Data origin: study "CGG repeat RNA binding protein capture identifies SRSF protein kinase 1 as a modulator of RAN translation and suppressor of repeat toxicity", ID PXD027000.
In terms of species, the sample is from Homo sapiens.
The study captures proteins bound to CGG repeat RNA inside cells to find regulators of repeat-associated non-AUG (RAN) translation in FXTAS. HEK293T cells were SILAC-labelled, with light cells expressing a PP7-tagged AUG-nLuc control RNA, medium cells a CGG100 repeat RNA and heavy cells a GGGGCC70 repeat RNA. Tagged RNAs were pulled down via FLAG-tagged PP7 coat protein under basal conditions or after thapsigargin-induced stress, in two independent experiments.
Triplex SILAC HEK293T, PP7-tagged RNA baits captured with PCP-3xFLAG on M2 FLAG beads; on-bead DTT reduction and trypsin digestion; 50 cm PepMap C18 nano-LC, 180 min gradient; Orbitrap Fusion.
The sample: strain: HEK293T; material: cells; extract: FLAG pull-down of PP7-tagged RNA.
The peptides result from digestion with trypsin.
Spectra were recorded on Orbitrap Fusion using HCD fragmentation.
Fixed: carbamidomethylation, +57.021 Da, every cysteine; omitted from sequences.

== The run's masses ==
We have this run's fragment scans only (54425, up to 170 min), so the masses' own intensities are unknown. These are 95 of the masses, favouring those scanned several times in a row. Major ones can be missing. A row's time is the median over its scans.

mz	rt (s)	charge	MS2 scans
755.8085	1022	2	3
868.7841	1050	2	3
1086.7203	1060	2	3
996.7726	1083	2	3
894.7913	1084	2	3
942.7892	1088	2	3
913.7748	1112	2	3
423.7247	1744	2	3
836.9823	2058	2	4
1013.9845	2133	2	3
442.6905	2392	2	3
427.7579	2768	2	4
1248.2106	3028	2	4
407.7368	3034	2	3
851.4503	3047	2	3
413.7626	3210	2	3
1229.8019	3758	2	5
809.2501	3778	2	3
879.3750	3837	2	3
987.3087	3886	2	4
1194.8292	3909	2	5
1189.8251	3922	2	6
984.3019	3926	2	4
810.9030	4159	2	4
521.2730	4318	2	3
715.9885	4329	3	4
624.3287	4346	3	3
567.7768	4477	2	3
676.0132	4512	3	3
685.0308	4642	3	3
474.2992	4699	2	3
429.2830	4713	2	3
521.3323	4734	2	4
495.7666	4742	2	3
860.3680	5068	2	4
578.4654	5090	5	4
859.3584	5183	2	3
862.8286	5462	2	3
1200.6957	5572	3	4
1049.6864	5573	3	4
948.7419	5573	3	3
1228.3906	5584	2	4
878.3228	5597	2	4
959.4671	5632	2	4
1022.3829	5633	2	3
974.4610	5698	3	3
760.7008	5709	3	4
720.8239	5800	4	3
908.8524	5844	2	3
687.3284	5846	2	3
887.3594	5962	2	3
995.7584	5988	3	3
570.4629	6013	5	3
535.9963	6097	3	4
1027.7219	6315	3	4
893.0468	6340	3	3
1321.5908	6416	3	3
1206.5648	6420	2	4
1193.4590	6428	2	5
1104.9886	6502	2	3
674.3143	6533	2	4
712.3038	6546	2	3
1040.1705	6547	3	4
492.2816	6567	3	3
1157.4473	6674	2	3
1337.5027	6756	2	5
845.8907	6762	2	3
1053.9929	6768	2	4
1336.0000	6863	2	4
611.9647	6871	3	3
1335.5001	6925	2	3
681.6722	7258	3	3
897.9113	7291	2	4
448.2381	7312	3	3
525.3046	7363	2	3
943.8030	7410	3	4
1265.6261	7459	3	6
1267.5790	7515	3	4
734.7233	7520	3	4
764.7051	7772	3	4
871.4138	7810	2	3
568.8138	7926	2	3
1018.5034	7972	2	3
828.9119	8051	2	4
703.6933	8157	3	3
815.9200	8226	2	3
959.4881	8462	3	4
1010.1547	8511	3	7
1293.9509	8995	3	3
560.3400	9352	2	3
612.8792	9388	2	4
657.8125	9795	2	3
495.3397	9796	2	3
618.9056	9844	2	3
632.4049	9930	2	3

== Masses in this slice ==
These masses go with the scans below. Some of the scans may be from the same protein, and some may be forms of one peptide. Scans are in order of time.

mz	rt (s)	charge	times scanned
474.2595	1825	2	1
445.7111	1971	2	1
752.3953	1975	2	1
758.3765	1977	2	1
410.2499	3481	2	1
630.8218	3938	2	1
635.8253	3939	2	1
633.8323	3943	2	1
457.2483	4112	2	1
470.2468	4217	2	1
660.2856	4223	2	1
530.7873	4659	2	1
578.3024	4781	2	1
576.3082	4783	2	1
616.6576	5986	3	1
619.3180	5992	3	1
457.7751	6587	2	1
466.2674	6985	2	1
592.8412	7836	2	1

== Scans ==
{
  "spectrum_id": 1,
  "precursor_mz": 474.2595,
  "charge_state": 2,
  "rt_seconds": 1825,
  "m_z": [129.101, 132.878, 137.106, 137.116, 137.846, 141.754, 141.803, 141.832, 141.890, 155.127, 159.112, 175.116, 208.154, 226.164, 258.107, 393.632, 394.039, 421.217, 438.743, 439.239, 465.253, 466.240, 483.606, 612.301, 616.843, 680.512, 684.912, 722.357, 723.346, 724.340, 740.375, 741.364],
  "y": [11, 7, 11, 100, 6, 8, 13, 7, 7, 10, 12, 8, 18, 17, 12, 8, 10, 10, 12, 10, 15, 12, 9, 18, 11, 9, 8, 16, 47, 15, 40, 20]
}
Ranked matches:
1. AK(+8)QEQEAK(+8)	0.99
Explained peaks:
y1-H2O: 137.12
y6-NH3: 723.35
y6: 740.38
y5: 612.30
b2: 208.15
y2: 226.16
b6: 722.36
b4: 465.25
y4-NH3: 466.24
y7++: 438.74
y1: 155.13

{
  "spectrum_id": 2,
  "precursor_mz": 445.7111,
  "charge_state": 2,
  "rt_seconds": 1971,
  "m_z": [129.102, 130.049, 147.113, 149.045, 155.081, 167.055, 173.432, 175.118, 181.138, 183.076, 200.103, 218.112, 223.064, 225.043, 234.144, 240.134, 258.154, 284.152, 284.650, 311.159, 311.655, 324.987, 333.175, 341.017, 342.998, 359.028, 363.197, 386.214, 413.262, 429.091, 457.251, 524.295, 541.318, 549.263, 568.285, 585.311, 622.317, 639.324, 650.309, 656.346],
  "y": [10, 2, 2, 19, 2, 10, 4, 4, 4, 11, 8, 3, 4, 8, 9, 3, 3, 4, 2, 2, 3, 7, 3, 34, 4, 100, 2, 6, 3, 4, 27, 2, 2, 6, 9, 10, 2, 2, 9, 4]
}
Ranked matches:
1. SM(ox)AQGPQR	0.85
2. another sequence or form	0.15
Explained peaks:
y4: 457.25
y5: 585.31
y5-NH3: 568.29
y6: 656.35
y1: 175.12
y5-NH3++: 284.65
y6-NH3: 639.32

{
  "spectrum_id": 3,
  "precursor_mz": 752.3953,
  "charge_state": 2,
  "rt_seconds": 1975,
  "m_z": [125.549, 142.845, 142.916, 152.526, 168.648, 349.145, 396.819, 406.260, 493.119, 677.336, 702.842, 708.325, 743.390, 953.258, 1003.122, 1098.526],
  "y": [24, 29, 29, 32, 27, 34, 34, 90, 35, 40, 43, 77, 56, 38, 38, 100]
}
Ranked matches:
1. AR(+6)EETDK(+4)EEPASK(+4)	0.65
2. another sequence or form	0.35
Explained peaks:
b9: 1098.53
y4: 406.26
b6: 708.33
parent-H2O++: 743.39
b12++: 677.34

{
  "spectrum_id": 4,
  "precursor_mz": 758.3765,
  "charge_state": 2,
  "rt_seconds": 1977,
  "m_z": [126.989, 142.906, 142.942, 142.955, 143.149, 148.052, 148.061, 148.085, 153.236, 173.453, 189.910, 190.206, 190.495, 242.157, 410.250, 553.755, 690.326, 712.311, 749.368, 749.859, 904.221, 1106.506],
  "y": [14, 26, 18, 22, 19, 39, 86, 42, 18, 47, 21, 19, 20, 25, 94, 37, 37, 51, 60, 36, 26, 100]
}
Ranked matches:
1. AR(+10)EETDK(+8)EEPASK(+8)	0.45
2. another sequence or form	0.55
Explained peaks:
b9: 1106.51
y4: 410.25
parent-H2O++: 749.37
b6: 712.31
b9++: 553.76
parent-NH3++: 749.86
y2: 242.16

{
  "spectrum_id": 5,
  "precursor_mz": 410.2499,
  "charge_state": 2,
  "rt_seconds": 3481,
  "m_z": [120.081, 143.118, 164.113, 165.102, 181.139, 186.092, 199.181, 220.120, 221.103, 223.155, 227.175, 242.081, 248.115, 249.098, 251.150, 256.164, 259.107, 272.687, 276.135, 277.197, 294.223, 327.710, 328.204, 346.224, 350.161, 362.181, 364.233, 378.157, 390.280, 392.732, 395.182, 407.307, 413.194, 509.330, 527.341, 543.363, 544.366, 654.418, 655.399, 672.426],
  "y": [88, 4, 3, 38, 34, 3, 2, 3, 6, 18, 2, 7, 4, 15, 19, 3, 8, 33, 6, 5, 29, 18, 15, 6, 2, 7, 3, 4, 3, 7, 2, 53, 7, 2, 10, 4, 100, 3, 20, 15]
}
Ranked matches: no reliable match

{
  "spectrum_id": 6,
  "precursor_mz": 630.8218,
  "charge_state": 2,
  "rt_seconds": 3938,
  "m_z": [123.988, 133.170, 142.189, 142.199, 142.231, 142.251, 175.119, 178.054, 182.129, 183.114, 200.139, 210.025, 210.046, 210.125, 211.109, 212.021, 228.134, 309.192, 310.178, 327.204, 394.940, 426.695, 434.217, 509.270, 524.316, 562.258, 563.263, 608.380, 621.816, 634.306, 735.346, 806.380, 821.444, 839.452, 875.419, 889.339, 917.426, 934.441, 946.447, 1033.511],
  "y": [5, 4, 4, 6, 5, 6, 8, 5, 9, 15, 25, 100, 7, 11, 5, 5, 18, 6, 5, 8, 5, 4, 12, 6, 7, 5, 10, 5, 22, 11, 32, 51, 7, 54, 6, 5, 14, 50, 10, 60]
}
Ranked matches:
1. QVVQATAEQMR	0.99
Explained peaks:
y9: 1033.51
y7: 806.38
y8: 934.44
y6: 735.35
a2: 200.14
parent-H2O++: 621.82
b2: 228.13
y8-NH3: 917.43
y3: 434.22
b2-H2O: 210.13
y5: 634.31
y4: 563.26
y1: 175.12
b3: 327.20
b3-H2O: 309.19
b5-NH3: 509.27
b3-NH3: 310.18
b2-NH3: 211.11

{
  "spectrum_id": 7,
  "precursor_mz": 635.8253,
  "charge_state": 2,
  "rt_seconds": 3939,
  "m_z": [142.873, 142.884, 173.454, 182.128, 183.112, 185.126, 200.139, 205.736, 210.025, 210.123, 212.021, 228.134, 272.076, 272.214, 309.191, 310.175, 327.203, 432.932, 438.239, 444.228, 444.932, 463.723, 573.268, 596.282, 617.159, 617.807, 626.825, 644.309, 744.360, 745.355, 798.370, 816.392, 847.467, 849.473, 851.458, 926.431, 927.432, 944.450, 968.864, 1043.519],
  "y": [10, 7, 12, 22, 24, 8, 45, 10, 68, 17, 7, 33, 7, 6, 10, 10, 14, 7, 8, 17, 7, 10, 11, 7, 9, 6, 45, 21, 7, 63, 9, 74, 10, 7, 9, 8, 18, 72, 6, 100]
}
Compared with scan 6, this peptide measures about 10.01 Da heavier. The peaks in common include scan 6's b2 and b3. Shifted by that mass: scan 6's y1 to 185.13, y3 to 444.23, y4 to 573.27, y5 to 644.31, y6 to 745.36.
Ranked matches:
1. QVVQATAEQMR(+10)	0.99
Explained peaks:
y9: 1043.52
y7: 816.39
y8: 944.45
y6: 745.36
a2: 200.14
parent-H2O++: 626.83
b2: 228.13
y5: 644.31
y8-NH3: 927.43
b2-H2O: 210.12
y3: 444.23
b3: 327.20
y4: 573.27
b3-NH3: 310.18
b3-H2O: 309.19
y8-H2O++: 463.72
b4-NH3: 438.24
y1: 185.13

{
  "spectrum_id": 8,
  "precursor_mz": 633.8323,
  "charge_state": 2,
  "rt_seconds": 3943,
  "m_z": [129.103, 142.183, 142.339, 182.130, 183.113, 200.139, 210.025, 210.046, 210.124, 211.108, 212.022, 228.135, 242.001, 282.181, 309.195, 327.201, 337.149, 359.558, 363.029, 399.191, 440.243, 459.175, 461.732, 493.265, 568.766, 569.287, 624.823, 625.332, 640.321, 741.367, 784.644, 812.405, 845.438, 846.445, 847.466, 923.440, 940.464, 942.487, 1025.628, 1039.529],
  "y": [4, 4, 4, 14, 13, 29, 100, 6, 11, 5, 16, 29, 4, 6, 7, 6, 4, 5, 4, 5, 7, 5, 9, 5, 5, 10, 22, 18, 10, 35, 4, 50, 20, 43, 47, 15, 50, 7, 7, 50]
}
Relative to scan 6, the neutral mass is about 6.02 Da heavier. Shared peaks include that scan's b2 and b3. Moved by the same mass: scan 6's y3 to 440.24, y4 to 569.29, y5 to 640.32, y6 to 741.37, y7 to 812.41.
Ranked matches:
1. QVVQATAEQMR(+6)	0.99
Explained peaks:
y8: 940.46
y7: 812.41
y9: 1039.53
y6: 741.37
b2: 228.14
a2: 200.14
parent-H2O++: 624.82
y8-NH3: 923.44
b2-H2O: 210.12
y4: 569.29
y5: 640.32
y8-H2O++: 461.73
b3-H2O: 309.20
y3: 440.24
b3: 327.20
b2-NH3: 211.11

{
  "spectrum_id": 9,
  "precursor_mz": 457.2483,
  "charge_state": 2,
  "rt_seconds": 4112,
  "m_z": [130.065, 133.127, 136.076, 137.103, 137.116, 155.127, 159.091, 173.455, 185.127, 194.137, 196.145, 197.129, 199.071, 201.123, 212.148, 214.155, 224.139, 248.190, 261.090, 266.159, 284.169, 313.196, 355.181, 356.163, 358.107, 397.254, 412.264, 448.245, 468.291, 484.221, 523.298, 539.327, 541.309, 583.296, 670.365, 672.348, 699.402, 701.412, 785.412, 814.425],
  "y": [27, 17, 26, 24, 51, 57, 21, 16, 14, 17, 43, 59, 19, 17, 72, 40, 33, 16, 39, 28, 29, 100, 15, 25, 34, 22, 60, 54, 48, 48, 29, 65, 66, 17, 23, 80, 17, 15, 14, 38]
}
Ranked matches:
1. QLMEVTGK(+8)	0.99
Explained peaks:
y3: 313.20
y6: 672.35
y2: 212.15
y5: 541.31
y4: 412.26
y1: 155.13
parent-H2O++: 448.25
y1-H2O: 137.12
b4-H2O: 484.22
a2: 214.16
int. ME: 261.09
b2-H2O: 224.14
y5-H2O: 523.30
b3-NH3: 356.16
int. VT: 201.12
b5-H2O: 583.30
y2-H2O: 194.14
b3-H2O: 355.18

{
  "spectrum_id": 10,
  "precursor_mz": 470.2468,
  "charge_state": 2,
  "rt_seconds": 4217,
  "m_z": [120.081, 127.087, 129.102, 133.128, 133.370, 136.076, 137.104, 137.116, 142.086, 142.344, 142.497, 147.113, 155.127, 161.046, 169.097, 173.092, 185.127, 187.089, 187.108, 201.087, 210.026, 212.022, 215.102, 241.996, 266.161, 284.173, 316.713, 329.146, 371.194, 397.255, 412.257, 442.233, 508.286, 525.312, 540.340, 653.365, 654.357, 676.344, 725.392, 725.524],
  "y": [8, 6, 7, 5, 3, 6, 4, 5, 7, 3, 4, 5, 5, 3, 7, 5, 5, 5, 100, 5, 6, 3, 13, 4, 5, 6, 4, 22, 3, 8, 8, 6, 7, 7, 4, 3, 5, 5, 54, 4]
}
Ranked matches:
1. DVAEQLEK(+8)	0.99
Explained peaks:
a2: 187.11
y6: 725.39
int. AEQ: 329.15
b2: 215.10
y3: 397.26
y4: 525.31
y4-NH3: 508.29
int. AEQL: 442.23
y2: 284.17
int. AE: 201.09
y1: 155.13
y5: 654.36
y2-H2O: 266.16
int. AE-CO: 173.09
y1-H2O: 137.12
int. EQL: 371.19

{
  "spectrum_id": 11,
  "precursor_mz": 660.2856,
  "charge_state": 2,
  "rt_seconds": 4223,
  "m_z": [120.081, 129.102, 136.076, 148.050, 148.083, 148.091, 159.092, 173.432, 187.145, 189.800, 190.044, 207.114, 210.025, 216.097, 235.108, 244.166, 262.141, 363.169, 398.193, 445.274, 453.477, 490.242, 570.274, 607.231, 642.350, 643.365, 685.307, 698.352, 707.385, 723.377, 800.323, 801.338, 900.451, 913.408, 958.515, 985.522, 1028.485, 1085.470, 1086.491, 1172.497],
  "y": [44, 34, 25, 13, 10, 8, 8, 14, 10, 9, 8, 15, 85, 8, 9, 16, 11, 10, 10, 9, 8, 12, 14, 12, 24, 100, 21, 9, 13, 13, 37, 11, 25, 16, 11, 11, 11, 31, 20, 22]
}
Ranked matches:
1. FSGDLDDQTCR(+6)	0.99
Explained peaks:
F immonium: 120.08
y6: 800.32
y9: 1085.47
y10: 1172.50
y5: 685.31
y7: 913.41
a2: 207.11
y4: 570.27
b2: 235.11

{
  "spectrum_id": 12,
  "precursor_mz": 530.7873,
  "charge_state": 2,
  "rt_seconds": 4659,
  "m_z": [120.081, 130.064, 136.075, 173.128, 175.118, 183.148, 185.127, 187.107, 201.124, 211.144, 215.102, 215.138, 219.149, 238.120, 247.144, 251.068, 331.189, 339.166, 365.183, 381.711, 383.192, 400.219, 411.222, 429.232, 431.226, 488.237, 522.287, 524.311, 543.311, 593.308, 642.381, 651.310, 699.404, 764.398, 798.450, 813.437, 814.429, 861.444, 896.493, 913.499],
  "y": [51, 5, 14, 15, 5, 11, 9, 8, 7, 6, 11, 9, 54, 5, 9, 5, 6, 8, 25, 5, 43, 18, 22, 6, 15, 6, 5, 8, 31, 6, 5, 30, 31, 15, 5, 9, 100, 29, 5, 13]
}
Ranked matches:
1. FVDGVSTVAR(+10)	0.99
Explained peaks:
y8: 814.43
a2: 219.15
F immonium: 120.08
y7: 699.40
y5: 543.31
int. TV-CO: 173.13
y9: 913.50
int. VD: 215.10
b2: 247.14
y1: 185.13
int. VS: 187.11
int. TV: 201.12
y6: 642.38

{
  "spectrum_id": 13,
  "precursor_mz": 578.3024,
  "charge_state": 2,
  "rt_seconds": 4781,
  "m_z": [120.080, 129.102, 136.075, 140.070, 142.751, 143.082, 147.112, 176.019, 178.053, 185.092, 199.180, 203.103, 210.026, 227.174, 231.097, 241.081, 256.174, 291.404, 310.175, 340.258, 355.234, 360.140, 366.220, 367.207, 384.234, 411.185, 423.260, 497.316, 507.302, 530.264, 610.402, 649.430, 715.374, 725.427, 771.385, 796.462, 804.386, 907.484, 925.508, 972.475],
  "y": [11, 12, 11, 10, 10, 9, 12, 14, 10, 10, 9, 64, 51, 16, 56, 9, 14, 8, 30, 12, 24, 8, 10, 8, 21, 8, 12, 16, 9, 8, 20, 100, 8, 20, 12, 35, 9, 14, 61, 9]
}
Ranked matches:
1. TEEADLLQTK(+8)	0.99
Explained peaks:
a2: 203.10
y8: 925.51
b2: 231.10
y7: 796.46
int. LLQ: 355.23
y3: 384.23
y5: 610.40
y6: 725.43
y4: 497.32
int. LL: 227.17
y2: 256.17
y3-H2O: 366.22
int. LL-CO: 199.18
y3-NH3: 367.21
b3: 360.14

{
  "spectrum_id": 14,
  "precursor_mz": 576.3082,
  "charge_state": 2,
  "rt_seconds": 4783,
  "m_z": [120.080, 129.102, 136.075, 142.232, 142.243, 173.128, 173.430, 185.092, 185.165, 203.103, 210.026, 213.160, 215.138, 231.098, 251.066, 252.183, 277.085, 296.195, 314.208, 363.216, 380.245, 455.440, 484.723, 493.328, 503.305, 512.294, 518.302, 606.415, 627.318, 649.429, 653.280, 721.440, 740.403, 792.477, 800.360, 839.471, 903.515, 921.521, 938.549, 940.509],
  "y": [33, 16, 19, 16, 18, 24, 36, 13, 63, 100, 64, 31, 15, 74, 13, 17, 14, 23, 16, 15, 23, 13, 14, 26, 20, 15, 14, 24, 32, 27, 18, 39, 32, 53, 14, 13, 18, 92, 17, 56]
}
Against scan 13, the neutral mass is about 3.99 Da lighter. Shared peaks include that scan's b2. Shifted by that mass: scan 13's y2 to 252.18, y3 to 380.25, y4 to 493.33, y5 to 606.42, y6 to 721.44.
Ranked matches:
1. TEEADLLQTK(+4)	0.99
Explained peaks:
a2: 203.10
y8: 921.52
b2: 231.10
y7: 792.48
y6: 721.44
y4: 493.33
y5: 606.42
y3: 380.25
y8-H2O: 903.52
y2: 252.18
y3-NH3: 363.22

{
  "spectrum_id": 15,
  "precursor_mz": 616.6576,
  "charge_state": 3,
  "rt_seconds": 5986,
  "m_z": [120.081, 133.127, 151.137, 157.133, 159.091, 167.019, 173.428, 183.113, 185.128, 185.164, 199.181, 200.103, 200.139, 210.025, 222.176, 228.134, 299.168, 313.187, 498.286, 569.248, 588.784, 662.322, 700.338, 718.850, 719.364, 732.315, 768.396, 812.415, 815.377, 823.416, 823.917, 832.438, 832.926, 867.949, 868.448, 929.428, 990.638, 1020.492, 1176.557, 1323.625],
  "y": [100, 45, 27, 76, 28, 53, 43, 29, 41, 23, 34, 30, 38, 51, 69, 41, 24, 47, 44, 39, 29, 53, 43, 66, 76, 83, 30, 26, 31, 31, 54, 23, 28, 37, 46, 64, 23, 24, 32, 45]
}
Ranked matches:
1. LAQVIFDK(+4)NDSDFEAK(+4)	0.99
Explained peaks:
F immonium: 120.08
a2: 157.13
y2: 222.18
y12++: 718.85
y8: 929.43
y14-NH3++: 823.92
y11++: 662.32
b3: 313.19
y15++ isotope: 868.45
y11: 1323.63
y1-H2O: 133.13
y4: 498.29
y6: 700.34
int. QV: 228.13
b2: 185.13
int. QV-CO: 200.14
y15++: 867.95
y10: 1176.56
y7: 815.38
y14-H2O++: 823.42
int. AQ: 200.10
y13++: 768.40
y10++: 588.78
y1: 151.14
y14++: 832.44

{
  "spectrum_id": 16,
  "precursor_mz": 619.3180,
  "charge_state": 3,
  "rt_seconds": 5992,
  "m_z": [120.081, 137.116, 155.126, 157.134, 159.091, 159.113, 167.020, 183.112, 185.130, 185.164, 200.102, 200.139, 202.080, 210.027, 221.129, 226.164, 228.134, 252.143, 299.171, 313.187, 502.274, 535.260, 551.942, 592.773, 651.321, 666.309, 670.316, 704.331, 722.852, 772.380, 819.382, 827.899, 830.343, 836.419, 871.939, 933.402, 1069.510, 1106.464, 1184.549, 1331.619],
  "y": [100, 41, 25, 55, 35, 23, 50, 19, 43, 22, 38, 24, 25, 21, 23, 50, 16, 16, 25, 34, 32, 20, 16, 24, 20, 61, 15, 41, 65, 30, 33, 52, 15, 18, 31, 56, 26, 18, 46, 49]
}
Relative to scan 15, this peptide measures about 7.98 Da heavier. Recurring here: scan 15's b2 and b3. Moved by the same mass, divided by the ion's charge: that scan's y10 to 1184.55, y10++ to 592.77, y11 to 1331.62, y11++ to 666.31, y12++ to 722.85.
Ranked matches:
1. LAQVIFDK(+8)NDSDFEAK(+8)	0.99
Explained peaks:
F immonium: 120.08
y12++: 722.85
y11++: 666.31
y8: 933.40
a2: 157.13
y14-NH3++: 827.90
y2: 226.16
y11: 1331.62
y10: 1184.55
b2: 185.13
y6: 704.33
y1-H2O: 137.12
int. AQ: 200.10
b3: 313.19
y4: 502.27
y15++: 871.94
y13++: 772.38
y9: 1069.51
y1: 155.13
int. AQV: 299.17
y10++: 592.77
int. QV-CO: 200.14
y9++: 535.26
y14++: 836.42
int. DK(+8): 252.14
int. QV: 228.13

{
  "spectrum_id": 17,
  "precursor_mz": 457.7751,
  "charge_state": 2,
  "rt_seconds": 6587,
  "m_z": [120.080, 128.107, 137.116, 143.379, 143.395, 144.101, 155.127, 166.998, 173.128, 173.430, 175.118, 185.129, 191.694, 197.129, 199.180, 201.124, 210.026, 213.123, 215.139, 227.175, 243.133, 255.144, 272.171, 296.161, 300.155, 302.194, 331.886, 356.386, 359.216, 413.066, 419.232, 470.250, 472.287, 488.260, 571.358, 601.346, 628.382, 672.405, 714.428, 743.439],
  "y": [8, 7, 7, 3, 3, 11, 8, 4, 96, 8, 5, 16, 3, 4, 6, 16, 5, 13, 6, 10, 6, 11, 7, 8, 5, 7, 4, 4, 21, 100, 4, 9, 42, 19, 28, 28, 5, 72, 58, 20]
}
Ranked matches:
1. SIILEGFK(+8)	0.99
Explained peaks:
a2: 173.13
y6: 714.43
y5: 601.35
y3: 359.22
y4: 488.26
b2: 201.12
y4-H2O: 470.25
F immonium: 120.08
y1: 155.13
y2: 302.19
y1-H2O: 137.12
int. LEG: 300.16

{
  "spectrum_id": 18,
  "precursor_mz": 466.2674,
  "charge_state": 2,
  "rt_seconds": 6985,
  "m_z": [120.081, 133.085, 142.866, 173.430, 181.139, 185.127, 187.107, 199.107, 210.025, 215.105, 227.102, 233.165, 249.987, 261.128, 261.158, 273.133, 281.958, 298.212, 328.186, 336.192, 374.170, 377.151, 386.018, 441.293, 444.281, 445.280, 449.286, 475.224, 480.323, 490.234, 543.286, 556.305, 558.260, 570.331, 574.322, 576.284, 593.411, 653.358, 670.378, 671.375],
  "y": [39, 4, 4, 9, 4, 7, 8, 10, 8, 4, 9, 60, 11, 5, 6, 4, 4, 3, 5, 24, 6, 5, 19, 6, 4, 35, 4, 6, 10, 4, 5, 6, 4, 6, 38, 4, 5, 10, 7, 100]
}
Ranked matches:
1. FIPEFIR(+10)	0.99
Explained peaks:
y5: 671.38
a2: 233.17
F immonium: 120.08
y4: 574.32
y3: 445.28
y5++: 336.19
int. PE-CO: 199.11
int. PE: 227.10
y1: 185.13
b2: 261.16
int. PEF: 374.17
y2: 298.21

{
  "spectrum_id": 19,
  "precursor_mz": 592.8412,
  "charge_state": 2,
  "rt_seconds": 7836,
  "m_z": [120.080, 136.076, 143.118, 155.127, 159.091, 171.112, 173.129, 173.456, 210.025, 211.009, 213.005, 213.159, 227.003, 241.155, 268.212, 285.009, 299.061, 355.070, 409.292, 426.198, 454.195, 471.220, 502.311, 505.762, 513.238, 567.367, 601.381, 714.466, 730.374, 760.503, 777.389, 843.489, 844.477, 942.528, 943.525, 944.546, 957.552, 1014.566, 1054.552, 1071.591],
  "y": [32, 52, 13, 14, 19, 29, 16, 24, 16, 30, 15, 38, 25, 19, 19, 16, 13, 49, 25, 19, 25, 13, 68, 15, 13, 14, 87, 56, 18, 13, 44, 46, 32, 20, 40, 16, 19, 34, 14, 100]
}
Ranked matches:
1. LGGNEIVSFLK(+8)	0.99
Explained peaks:
y10: 1071.59
y5: 601.38
y4: 502.31
y6: 714.47
int. IV: 213.16
y9: 1014.57
F immonium: 120.08
b2: 171.11
b5-NH3: 454.20
y8: 957.55
y2: 268.21
y10-NH3: 1054.55
y1: 155.13
b5: 471.22
a2: 143.12

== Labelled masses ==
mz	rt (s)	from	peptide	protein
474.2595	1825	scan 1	AK(+8)QEQEAK(+8)	SSB
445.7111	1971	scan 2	SM(ox)AQGPQR	-
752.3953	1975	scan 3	AR(+6)EETDK(+4)EEPASK(+4) (uncertain)	SSB, if the peptide is right
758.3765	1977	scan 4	AR(+10)EETDK(+8)EEPASK(+8) (only a guess)	SSB, if the peptide is right
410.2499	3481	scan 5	unknown	-
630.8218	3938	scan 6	QVVQATAEQMR	UBAP2
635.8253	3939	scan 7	QVVQATAEQMR(+10)	UBAP2
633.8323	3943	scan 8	QVVQATAEQMR(+6)	UBAP2
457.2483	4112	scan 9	QLMEVTGK(+8)	UBAP2
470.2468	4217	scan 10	DVAEQLEK(+8)	DPM1
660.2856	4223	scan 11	FSGDLDDQTCR(+6)	SSB
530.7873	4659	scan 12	FVDGVSTVAR(+10)	SMC2
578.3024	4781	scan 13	TEEADLLQTK(+8)	SMC2
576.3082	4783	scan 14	TEEADLLQTK(+4)	SMC2
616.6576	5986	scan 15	LAQVIFDK(+4)NDSDFEAK(+4)	UBAP2
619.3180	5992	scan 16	LAQVIFDK(+8)NDSDFEAK(+8)	UBAP2
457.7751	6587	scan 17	SIILEGFK(+8)	SMC2
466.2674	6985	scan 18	FIPEFIR(+10)	DPM1
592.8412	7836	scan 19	LGGNEIVSFLK(+8)	DPM1

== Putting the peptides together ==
- Scans 1 and 11: 2 peptides of Lupus La protein (SSB, P05455). These scans cover residues 207-214 and 236-246 of its 408 residues. Scans 3 and 4 may belong here too.
- Scans 6, 7, 8, 9, 15 and 16: 3 peptides of Ubiquitin-associated protein 2 (UBAP2, Q5T6F2). These scans cover residues 30-56 and 59-66 of its 1119 residues.
- Scans 10, 18 and 19: 3 peptides of Dolichol-phosphate mannosyltransferase subunit 1 (DPM1, O60762). These scans cover residues 73-80, 127-133 and 241-251 of its 260 residues.
- Scans 12, 13, 14 and 17: 3 peptides of Structural maintenance of chromosomes protein 2 (SMC2, O95347). These scans cover residues 5-12, 723-732 and 1161-1170 of its 1197 residues.